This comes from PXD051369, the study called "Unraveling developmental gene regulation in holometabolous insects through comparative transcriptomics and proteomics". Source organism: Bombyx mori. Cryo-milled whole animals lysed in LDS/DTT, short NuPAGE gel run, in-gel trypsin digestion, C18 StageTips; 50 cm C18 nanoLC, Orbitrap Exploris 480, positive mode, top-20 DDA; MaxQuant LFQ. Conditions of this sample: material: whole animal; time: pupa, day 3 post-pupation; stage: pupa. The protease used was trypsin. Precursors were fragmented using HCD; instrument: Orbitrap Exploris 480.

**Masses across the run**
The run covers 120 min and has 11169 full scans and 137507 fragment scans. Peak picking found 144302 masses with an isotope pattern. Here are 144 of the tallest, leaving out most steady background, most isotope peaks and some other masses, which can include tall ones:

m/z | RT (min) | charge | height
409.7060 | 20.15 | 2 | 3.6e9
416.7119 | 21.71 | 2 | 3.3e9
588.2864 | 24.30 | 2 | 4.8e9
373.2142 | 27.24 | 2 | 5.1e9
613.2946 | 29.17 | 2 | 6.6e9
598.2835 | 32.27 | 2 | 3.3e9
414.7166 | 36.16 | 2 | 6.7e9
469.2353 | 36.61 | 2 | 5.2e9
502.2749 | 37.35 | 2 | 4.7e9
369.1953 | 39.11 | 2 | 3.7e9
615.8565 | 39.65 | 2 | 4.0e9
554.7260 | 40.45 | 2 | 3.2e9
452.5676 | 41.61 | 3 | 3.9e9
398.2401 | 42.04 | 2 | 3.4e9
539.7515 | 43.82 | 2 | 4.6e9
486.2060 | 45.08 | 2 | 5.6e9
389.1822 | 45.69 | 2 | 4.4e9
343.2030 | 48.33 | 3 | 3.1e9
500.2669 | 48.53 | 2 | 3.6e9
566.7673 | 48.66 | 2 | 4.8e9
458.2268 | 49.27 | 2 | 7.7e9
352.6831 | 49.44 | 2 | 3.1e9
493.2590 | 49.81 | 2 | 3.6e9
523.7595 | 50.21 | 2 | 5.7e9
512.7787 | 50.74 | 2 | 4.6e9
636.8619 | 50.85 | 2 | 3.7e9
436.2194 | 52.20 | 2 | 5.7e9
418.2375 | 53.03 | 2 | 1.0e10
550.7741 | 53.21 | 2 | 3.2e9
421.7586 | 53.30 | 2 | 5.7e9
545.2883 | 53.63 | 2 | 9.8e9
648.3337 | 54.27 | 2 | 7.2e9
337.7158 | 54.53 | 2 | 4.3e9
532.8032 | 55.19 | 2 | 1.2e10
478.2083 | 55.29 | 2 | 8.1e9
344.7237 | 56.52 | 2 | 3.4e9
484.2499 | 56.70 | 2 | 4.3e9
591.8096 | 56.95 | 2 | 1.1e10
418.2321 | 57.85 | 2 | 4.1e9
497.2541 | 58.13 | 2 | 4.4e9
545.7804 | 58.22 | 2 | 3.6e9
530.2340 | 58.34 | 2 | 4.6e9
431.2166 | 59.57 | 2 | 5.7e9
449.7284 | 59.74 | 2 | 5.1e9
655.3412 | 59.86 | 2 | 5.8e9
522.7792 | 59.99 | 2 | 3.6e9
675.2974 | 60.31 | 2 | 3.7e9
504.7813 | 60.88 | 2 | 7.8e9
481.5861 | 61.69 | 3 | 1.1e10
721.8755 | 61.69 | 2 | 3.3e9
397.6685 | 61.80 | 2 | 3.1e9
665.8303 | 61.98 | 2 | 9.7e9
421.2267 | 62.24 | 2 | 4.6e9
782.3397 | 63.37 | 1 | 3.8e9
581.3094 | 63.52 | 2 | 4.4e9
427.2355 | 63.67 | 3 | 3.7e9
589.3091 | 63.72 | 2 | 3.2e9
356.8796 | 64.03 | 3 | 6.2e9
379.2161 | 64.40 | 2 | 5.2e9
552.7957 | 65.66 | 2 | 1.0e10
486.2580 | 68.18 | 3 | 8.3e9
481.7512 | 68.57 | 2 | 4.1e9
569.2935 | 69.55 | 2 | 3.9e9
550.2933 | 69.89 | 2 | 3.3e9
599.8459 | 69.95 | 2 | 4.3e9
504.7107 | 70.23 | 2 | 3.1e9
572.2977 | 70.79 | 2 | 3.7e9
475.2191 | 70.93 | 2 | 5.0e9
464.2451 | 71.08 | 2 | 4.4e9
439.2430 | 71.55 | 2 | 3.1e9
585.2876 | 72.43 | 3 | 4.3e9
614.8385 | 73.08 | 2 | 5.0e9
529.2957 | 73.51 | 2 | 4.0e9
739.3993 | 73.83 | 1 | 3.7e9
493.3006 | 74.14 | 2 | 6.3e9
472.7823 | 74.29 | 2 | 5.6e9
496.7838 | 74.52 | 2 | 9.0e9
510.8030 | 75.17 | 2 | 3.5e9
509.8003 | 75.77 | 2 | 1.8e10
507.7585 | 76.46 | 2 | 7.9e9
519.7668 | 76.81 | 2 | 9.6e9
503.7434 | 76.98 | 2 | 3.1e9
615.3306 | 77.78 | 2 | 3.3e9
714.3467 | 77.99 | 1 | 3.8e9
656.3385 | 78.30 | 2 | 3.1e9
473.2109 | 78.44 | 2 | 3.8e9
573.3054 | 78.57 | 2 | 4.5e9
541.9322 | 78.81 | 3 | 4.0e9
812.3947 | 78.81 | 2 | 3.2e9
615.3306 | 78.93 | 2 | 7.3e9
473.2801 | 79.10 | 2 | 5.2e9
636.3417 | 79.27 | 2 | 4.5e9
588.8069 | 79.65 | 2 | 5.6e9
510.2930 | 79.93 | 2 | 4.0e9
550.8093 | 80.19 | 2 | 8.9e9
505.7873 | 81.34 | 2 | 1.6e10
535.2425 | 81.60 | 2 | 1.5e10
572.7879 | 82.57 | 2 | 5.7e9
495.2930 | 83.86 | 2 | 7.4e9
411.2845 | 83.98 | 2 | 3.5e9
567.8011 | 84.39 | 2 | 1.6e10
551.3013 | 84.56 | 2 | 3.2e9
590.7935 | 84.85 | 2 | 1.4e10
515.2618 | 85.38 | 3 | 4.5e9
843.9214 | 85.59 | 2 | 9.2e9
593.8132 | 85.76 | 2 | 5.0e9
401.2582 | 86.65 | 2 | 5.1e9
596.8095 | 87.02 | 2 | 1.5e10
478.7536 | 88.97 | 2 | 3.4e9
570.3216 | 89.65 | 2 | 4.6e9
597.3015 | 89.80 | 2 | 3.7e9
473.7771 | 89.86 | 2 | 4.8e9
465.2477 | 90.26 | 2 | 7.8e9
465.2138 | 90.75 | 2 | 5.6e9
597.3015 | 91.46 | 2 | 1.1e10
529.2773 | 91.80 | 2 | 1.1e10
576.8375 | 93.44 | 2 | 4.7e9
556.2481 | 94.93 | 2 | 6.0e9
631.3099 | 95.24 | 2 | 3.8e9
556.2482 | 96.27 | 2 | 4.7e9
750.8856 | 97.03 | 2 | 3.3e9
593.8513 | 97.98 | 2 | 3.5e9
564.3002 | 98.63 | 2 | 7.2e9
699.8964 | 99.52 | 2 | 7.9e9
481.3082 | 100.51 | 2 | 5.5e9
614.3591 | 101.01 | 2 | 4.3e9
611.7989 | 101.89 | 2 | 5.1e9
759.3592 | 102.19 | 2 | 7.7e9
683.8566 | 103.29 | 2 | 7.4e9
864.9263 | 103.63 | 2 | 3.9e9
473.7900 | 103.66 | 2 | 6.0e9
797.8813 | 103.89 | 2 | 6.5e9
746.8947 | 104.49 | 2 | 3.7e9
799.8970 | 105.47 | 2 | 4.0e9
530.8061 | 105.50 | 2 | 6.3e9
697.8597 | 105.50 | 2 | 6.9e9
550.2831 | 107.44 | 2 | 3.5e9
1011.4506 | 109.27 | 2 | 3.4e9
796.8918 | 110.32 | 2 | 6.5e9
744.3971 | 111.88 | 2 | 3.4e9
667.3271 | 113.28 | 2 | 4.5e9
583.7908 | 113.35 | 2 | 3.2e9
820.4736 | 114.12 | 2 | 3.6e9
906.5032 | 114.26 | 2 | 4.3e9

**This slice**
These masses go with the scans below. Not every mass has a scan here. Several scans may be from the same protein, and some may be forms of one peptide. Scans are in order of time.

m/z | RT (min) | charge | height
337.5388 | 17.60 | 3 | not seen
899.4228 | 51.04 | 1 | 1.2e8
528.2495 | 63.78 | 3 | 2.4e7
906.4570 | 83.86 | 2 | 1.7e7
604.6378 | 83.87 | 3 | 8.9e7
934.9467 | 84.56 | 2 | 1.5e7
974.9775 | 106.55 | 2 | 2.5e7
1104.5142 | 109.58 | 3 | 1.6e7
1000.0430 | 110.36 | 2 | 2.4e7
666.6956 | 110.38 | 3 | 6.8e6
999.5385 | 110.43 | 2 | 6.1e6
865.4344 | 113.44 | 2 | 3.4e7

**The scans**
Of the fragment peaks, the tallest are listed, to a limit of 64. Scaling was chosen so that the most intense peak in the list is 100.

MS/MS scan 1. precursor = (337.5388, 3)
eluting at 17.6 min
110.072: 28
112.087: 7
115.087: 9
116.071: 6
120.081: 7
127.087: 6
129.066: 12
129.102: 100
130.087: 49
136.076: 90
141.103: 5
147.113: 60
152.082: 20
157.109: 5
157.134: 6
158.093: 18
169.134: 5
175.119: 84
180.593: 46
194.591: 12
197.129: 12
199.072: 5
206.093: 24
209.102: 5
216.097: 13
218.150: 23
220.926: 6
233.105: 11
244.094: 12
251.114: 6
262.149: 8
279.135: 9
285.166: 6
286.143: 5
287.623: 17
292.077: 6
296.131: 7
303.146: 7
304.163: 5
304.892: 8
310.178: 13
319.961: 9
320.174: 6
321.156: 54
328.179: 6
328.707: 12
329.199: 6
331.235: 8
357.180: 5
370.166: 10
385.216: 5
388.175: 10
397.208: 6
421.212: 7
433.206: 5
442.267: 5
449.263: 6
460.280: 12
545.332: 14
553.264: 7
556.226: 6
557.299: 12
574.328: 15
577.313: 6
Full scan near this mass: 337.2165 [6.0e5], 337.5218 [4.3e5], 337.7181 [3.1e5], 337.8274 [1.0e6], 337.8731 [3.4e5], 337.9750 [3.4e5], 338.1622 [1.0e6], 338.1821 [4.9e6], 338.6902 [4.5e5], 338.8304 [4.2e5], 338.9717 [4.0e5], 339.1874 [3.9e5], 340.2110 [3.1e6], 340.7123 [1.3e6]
Marked peaks: 129.102 y1-18 | 147.113 y1 | 130.087 y1-17 | 449.263 y9^2 | 385.216 y8^2 | 141.103 b3-18^2
Peptide matches:
* IKGPADKGPK 90%

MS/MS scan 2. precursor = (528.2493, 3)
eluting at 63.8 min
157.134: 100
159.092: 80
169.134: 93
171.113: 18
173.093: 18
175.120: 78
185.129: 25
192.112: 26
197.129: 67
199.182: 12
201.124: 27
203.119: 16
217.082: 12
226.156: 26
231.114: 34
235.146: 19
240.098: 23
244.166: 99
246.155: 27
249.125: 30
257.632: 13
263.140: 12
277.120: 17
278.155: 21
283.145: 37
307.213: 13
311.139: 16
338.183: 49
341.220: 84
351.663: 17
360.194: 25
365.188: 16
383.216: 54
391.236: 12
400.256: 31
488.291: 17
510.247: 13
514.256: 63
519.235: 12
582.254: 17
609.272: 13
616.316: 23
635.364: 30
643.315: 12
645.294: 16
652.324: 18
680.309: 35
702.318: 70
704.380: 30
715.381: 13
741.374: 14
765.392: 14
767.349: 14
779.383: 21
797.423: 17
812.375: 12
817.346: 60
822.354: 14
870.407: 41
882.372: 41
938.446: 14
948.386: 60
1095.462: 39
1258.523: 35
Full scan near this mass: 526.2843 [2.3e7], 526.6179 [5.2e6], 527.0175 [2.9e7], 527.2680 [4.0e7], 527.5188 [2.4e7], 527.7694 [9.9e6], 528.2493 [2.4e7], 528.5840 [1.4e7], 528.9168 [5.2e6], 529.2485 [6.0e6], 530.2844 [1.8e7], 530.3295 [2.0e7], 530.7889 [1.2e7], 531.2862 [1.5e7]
Marked peaks: 175.120 y1 | 702.318 y6 | 514.256 y4 | 948.386 y8 | 817.346 y7 | 383.216 y3 | 1095.462 y9 | 1258.523 y10 | 246.155 y2 | 226.156 b2 | 192.112 y3^2 | 360.194 internal PVY | 488.291 b4 | 351.663 y6^2 | 645.294 y5 | 938.446 b8 | 307.213 b3-18 | 257.632 y4^2
Peptide matches:
* KPVYFMDGMMHAR 99%

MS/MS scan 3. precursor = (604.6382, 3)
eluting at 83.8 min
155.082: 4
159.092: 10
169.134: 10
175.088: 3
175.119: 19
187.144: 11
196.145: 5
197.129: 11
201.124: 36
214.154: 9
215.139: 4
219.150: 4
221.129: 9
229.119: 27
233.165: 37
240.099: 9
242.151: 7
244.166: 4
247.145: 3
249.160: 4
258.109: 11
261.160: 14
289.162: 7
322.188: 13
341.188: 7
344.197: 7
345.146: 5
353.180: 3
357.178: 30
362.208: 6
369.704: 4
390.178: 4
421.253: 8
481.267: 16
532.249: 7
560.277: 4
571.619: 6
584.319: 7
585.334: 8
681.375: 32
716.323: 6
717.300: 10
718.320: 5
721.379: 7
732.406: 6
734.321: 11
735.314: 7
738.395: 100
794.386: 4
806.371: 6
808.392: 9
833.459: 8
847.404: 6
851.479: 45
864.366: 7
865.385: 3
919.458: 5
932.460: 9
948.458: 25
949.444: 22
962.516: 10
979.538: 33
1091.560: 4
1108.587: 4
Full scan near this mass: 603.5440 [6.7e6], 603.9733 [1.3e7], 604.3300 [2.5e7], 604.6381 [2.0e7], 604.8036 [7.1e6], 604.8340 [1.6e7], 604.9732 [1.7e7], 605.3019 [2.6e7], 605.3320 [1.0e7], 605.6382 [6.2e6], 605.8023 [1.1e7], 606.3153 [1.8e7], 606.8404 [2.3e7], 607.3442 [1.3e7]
Marked peaks: 738.395 b7-18 | 197.129 b2 | 169.134 a2 | 159.092 immonium W | 808.392 y13^2 | 806.371 y6 | 919.458 y7
Peptide matches:
* VPPSFIDHINEETWK 60%
Probably mixed in: VEQLGPYVFR (2+), giving 175.119 y1 | 229.119 b2 | 322.188 y2 | 357.178 b3 | 421.253 y3 | 584.319 y4 | 681.375 y5 | 851.479 y7 | 979.538 y8

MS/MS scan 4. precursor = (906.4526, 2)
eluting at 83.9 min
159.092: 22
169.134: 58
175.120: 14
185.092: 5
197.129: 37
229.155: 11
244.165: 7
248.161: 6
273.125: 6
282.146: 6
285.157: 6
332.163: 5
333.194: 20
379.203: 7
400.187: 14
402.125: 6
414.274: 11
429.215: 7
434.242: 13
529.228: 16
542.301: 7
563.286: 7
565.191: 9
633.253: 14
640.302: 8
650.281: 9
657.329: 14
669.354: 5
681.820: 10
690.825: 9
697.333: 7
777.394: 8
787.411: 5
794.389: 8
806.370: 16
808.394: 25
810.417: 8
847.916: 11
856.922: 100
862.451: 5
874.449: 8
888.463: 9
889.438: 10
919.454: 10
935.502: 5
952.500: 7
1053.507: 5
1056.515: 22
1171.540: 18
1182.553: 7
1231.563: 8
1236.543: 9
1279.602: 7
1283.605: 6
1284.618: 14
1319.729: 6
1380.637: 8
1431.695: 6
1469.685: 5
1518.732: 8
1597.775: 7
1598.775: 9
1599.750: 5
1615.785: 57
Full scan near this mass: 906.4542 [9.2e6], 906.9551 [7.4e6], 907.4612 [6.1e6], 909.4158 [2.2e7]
Marked peaks: 856.922 y14^2 | 169.134 a2 | 1615.785 y13 | 197.129 b2 | 808.394 y13^2 | 1056.515 y8 | 159.092 immonium W | 333.194 y2 | 1171.540 y9 | 806.370 y6 | 657.329 internal PPSFID | 1284.618 y10 | 434.242 y3 | 847.916 y14-18^2 | 919.454 y7 | 1598.775 y13-18+i | 1518.732 y12 | 697.333 internal PSFIDH | 1597.775 y13-18 | 429.215 internal PPSF | 563.286 y4 | 542.301 internal PPSFI | 282.146 internal PPS | 1431.695 y11 | 332.163 internal PSF | 185.092 internal PS
Peptide matches:
* VPPSFIDHINEETWK 99%

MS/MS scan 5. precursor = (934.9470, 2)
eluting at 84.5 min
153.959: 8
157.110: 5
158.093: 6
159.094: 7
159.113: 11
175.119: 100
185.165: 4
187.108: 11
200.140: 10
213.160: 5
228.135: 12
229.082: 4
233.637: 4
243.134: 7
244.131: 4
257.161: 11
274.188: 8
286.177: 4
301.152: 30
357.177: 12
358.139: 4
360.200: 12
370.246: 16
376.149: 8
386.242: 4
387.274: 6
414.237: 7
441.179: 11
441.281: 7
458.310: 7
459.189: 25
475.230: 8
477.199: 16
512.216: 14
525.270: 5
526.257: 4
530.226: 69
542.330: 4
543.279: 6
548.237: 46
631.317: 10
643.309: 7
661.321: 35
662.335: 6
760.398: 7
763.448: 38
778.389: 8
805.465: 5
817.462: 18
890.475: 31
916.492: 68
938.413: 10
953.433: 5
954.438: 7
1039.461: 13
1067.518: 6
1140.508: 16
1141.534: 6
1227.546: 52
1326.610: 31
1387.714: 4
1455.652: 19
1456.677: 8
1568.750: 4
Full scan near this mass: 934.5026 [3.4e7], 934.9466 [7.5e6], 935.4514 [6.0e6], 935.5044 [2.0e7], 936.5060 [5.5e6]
Marked peaks: 175.119 y1 | 1227.546 y11 | 1326.610 y12 | 301.152 b3 | 1455.652 y13 | 1140.508 y10 | 1039.461 y9 | 360.200 y3 | 357.177 internal NLE | 159.113 a2 | 187.108 b2 | 631.317 y6 | 938.413 y8 | 475.230 y4 | 778.389 y7 | 414.237 b4 | 543.279 b5 | 158.093 y1-17 | 525.270 b5-18 | 157.110 y1-18 | 1568.750 y14 | 386.242 a4 | 526.257 b5-17
Peptide matches:
* SVNLEVSTTC(+57.02)FGVDANR 99%

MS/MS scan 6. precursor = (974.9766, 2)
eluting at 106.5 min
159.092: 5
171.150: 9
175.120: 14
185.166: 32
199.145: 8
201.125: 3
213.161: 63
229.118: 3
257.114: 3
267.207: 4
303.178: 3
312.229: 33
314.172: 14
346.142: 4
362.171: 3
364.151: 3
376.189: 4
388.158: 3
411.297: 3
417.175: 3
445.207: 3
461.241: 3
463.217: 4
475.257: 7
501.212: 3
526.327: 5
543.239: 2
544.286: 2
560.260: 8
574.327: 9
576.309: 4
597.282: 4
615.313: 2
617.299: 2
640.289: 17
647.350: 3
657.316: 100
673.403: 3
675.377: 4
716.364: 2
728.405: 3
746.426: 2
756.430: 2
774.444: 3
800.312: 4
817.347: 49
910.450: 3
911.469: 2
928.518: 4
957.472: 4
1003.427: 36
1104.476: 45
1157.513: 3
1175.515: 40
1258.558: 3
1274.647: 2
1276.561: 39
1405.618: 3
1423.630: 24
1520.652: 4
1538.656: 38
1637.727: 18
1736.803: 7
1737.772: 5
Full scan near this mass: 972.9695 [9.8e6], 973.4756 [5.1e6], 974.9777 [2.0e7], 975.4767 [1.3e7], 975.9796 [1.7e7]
Marked peaks: 657.316 y5 | 213.161 b2 | 817.347 y6 | 1104.476 y8 | 1175.515 y9 | 1276.561 y10 | 1538.656 y12 | 1003.427 y7 | 312.229 b3 | 185.166 a2 | 1423.630 y11 | 1637.727 y13 | 640.289 y5-17 | 175.120 y1 | 314.172 internal VVD | 171.150 internal VV-28 | 560.260 y4 | 199.145 internal VV | 1736.803 y14 | 159.092 immonium W | 526.327 b5 | 1520.652 y12-18 | 463.217 internal VDFT | 928.518 b9-18 | 346.142 internal DFT-18 | 303.178 y2 | 362.171 internal VDF | 364.151 internal DFT | 1157.513 y9-18 | 1258.558 y10-18 | 411.297 b4 | 461.241 internal VVDF | 1405.618 y11-18 | 774.444 b7 | 756.430 b7-18 | 543.239 y4-17
Peptide matches:
* LVVVDFTATWC(+57.02)PPC(+57.02)QR 99%

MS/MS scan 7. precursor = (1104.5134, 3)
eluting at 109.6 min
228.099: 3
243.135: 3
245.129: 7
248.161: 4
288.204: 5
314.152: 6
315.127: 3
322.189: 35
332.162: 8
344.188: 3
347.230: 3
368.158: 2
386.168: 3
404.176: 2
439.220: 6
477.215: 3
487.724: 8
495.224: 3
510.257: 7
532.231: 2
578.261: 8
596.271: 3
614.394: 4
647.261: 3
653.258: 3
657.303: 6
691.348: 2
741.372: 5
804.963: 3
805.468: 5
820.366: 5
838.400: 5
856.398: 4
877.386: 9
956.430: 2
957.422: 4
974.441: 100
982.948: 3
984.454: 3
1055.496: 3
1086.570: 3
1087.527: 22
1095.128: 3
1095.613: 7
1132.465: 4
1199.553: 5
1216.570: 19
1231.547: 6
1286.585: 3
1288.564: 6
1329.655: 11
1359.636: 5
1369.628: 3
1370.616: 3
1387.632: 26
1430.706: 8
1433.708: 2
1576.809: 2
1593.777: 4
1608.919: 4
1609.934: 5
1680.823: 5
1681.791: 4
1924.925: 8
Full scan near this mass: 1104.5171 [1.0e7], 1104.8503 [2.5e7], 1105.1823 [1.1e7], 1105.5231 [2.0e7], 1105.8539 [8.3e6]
Marked peaks: 974.441 y8 | 322.189 y2 | 1387.632 b14 | 1087.527 y9 | 1216.570 y10 | 1329.655 y11 | 877.386 y7 | 1430.706 y12 | 1924.925 y16 | 332.162 internal PFS | 487.724 y8^2 | 245.129 internal PF | 1288.564 b13 | 657.303 y5 | 314.152 internal PFS-18 | 1231.547 b12 | 820.366 y6 | 1199.553 y10-17 | 1359.636 a14 | 957.422 y8-17 | 1593.777 y13 | 1132.465 b11 | 596.271 internal PFSYT | 1370.616 b14-17 | 243.135 internal LE | 228.099 b3-18 | 653.258 internal PGYGYD | 1369.628 b14-18 | 982.948 b19-18^2 | 386.168 b5-18 | 495.224 internal PFSY | 647.261 b7 | 956.430 y8-18 | 404.176 b5
Peptide matches:
* TSGSAQDYGQHVGVPFSYTLELPGYGYDFR 99%

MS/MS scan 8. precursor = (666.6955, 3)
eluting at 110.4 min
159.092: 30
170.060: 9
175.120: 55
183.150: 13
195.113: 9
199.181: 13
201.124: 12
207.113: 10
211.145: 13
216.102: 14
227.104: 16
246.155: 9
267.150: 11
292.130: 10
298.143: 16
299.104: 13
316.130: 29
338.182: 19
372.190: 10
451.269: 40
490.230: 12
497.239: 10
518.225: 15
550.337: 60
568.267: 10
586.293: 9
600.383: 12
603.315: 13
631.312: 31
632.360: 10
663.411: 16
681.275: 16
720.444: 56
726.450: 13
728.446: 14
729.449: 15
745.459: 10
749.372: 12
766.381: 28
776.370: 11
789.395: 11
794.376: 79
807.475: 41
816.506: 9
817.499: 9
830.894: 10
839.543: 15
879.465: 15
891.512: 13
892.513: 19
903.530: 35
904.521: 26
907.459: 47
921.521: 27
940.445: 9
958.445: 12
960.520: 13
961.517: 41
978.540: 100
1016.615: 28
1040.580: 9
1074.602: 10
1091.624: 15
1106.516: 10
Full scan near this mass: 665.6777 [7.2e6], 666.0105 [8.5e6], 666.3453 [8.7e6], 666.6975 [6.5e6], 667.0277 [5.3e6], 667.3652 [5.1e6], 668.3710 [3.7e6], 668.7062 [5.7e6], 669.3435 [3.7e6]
Marked peaks: 978.540 y9 | 794.376 b7 | 550.337 y4 | 720.444 y6 | 175.120 y1 | 907.459 b8 | 807.475 y7 | 961.517 y9-17 | 451.269 y3 | 631.312 b6 | 766.381 a7 | 921.521 y8 | 338.182 y2 | 298.143 internal PEA | 227.104 internal PE | 1091.624 y10 | 518.225 internal PEAGY | 879.465 a8 | 211.145 b2 | 603.315 a6 | 183.150 a2 | 776.370 b7-18 | 1074.602 y10-17 | 292.130 internal AGY | 497.239 internal GYYL | 372.190 internal IGNS
Peptide matches:
* LPEAGYYLIGNSGLVLYR 99%

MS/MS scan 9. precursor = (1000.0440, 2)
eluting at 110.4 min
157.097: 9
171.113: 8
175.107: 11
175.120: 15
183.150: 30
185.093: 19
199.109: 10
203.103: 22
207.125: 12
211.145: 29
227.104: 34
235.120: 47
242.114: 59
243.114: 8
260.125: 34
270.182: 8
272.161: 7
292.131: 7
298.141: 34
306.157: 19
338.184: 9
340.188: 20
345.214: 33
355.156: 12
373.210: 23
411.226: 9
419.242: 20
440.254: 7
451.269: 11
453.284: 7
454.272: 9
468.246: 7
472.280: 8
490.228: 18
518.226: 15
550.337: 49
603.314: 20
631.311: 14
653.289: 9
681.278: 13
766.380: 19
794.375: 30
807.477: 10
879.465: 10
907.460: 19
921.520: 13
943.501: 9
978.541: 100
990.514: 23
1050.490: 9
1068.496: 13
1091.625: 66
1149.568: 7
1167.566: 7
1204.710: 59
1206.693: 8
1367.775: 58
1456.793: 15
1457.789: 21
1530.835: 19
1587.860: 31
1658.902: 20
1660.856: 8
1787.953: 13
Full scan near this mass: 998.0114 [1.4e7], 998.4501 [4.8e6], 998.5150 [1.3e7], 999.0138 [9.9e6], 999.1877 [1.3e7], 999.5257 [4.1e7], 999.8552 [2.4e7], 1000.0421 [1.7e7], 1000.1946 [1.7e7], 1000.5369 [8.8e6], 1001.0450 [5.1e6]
Marked peaks: 978.541 y9 | 1091.625 y10 | 1204.710 y11 | 1367.775 y12 | 550.337 y4 | 298.141 internal PEA | 227.104 internal PE | 1587.860 y14 | 183.150 a2 | 794.375 b7 | 211.145 b2 | 603.314 a6 | 1658.902 y15 | 340.188 b3 | 907.460 b8 | 766.380 a7 | 1530.835 y13 | 518.226 internal PEAGY | 175.120 y1 | 631.311 b6 | 1787.953 y16 | 921.520 y8 | 451.269 y3 | 807.477 y7 | 199.109 internal PE-28 | 879.465 a8 | 338.184 y2 | 411.226 b4 | 270.182 internal GLV | 171.113 internal IG | 440.254 a5 | 292.131 internal AGY | 468.246 b5
Peptide matches:
* LPEAGYYLIGNSGLVLYR picked at isotope +1 99%

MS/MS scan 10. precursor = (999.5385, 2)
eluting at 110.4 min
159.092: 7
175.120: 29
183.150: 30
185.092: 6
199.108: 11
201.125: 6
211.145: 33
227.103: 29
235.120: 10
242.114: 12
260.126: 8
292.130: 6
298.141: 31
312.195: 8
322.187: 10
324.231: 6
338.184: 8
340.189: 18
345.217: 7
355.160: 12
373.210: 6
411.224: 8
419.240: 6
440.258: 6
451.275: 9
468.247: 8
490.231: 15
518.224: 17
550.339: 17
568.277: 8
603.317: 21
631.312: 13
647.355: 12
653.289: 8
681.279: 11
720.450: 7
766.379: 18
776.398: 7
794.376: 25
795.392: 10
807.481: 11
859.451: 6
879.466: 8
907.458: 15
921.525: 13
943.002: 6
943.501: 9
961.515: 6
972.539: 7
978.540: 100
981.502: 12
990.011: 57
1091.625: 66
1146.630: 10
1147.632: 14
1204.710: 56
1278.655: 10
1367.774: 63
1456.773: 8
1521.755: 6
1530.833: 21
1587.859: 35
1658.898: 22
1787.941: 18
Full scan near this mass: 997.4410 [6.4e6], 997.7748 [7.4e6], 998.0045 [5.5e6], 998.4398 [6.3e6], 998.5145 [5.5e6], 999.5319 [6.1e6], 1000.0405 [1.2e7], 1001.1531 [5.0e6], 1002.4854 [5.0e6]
Same neutral mass as scan 8, in a different charge state and at about the same time. The peaks in common include that scan's y1, y2, y4, y6, y7, y8, y9 and y10.
Marked peaks: 978.540 y9 | 1091.625 y10 | 1367.774 y12 | 1204.710 y11 | 1587.859 y14 | 211.145 b2 | 298.141 internal PEA | 183.150 a2 | 175.120 y1 | 227.103 internal PE | 794.376 b7 | 1658.898 y15 | 1530.833 y13 | 603.317 a6 | 766.379 a7 | 340.189 b3 | 1787.941 y16 | 550.339 y4 | 518.224 internal PEAGY | 907.458 b8 | 631.312 b6 | 921.525 y8 | 355.160 internal PEAG | 199.108 internal PE-28 | 807.481 y7 | 1278.655 b12 | 943.501 y17^2+i | 468.247 b5 | 411.224 b4 | 879.466 a8 | 312.195 a3 | 338.184 y2 | 720.450 y6 | 961.515 y9-17 | 292.130 internal AGY | 943.002 y17^2
Peptide matches:
* LPEAGYYLIGNSGLVLYR 99%

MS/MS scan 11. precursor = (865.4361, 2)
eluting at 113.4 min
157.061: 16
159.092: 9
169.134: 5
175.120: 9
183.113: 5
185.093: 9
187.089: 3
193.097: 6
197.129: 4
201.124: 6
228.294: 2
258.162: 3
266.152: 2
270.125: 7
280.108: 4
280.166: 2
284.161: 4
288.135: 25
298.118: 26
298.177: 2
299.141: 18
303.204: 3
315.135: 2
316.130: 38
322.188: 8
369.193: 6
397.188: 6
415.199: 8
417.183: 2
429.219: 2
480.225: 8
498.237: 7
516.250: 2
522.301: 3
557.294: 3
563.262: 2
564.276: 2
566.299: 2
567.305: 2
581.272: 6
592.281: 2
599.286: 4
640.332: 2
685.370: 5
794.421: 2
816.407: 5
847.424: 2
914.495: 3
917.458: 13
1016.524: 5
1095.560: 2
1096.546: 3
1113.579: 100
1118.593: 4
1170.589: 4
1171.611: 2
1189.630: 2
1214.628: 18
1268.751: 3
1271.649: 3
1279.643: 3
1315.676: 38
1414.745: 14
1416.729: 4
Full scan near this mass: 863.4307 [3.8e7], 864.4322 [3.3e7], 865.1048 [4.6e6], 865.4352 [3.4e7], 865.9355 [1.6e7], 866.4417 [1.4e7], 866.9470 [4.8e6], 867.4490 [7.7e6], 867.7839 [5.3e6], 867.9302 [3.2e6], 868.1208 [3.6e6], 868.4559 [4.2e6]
Marked peaks: 1113.579 y9 | 316.130 b2 | 1315.676 y11 | 298.118 b2-18 | 288.135 a2 | 1214.628 y10 | 1414.745 y12 | 917.458 y7 | 175.120 y1 | 159.092 immonium W | 322.188 y2 | 415.199 b3 | 498.237 b4-18 | 201.124 internal VT | 397.188 b3-18 | 685.370 y5 | 183.113 internal VT-18 | 169.134 internal PV-28 | 1016.524 y8 | 816.407 y6 | 197.129 internal PV | 599.286 b5-18 | 1096.546 y9-17 | 522.301 y4 | 557.294 y9^2 | 298.177 internal TPV | 516.250 b4 | 592.281 internal PVTMY | 280.166 internal TPV-18 | 1095.560 y9-18 | 429.219 internal PVTM
Peptide matches:
* EWVTTPVTMYSIFR 99%

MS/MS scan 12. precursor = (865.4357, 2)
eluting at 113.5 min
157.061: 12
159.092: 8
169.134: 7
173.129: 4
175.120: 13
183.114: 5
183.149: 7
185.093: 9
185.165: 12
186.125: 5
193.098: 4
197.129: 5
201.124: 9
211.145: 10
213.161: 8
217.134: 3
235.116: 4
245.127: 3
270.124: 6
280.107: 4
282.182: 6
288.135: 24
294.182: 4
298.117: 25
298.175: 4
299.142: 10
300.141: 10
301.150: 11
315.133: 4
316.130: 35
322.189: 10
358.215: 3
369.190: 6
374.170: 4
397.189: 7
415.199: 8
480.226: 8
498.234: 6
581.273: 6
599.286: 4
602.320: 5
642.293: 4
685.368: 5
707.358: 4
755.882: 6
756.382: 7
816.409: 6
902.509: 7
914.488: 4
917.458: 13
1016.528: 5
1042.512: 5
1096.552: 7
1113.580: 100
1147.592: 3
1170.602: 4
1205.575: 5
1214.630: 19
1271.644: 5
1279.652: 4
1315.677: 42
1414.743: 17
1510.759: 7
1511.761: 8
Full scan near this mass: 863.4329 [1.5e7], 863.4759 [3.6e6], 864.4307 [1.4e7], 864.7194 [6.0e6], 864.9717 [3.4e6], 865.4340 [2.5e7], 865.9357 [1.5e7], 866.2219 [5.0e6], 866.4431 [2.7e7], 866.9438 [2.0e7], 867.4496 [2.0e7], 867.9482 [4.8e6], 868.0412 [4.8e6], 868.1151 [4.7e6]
The same precursor as scan 11 and at about the same time. Shared peaks include scan 11's y5, y6, y7, y8, y9, y10, y11 and y12.
Marked peaks: 1113.580 y9 | 1315.677 y11 | 316.130 b2 | 298.117 b2-18 | 288.135 a2 | 1214.630 y10 | 1414.743 y12 | 175.120 y1 | 917.458 y7 | 322.189 y2 | 201.124 internal VT | 415.199 b3 | 159.092 immonium W | 169.134 internal PV-28 | 397.189 b3-18 | 1096.552 y9-17 | 498.234 b4-18 | 816.409 y6 | 1016.528 y8 | 197.129 internal PV | 685.368 y5 | 183.114 internal VT-18 | 298.175 internal TPV | 173.129 internal VT-28 | 599.286 b5-18
Peptide matches:
* EWVTTPVTMYSIFR 99%

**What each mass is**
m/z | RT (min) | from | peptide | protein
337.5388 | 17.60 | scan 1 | IKGPADKGPK | Thioredoxin (Q1HQB0)
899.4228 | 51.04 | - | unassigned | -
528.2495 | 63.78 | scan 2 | KPVYFMDGMMHAR | Peptidase M14 domain-containing protein (A0A8R2C9N3)
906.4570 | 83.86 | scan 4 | VPPSFIDHINEETWK | Peptidase M14 domain-containing protein (A0A8R2C9N3)
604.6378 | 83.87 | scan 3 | VPPSFIDHINEETWK (uncertain) | Peptidase M14 domain-containing protein (A0A8R2C9N3), if the peptide is right
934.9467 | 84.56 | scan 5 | SVNLEVSTTC(+57.02)FGVDANR | Peptidase M14 domain-containing protein (A0A8R2C9N3)
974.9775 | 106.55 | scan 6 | LVVVDFTATWC(+57.02)PPC(+57.02)QR | Thioredoxin (Q1HQB0)
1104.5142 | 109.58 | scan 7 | TSGSAQDYGQHVGVPFSYTLELPGYGYDFR | Peptidase M14 domain-containing protein (A0A8R2C9N3)
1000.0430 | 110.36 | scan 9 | LPEAGYYLIGNSGLVLYR picked at isotope +1 | Peptidase M14 domain-containing protein (A0A8R2C9N3)
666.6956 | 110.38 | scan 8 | LPEAGYYLIGNSGLVLYR | Peptidase M14 domain-containing protein (A0A8R2C9N3)
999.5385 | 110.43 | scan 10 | LPEAGYYLIGNSGLVLYR | Peptidase M14 domain-containing protein (A0A8R2C9N3)
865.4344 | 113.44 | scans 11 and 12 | EWVTTPVTMYSIFR | Peptidase M14 domain-containing protein (A0A8R2C9N3)

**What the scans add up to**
- Scans 1 and 6: 2 peptides of Thioredoxin (732882, Q1HQB0). These scans cover residues 24-39 and 182-191 of its 287 residues.
- Scans 2, 4, 5, 7, 8, 9, 10, 11 and 12: 6 peptides of Peptidase M14 domain-containing protein (A0A8R2C9N3). These scans cover residues 178-204, 248-264 and 354-416 of its 436 residues. Scan 3 may belong here too.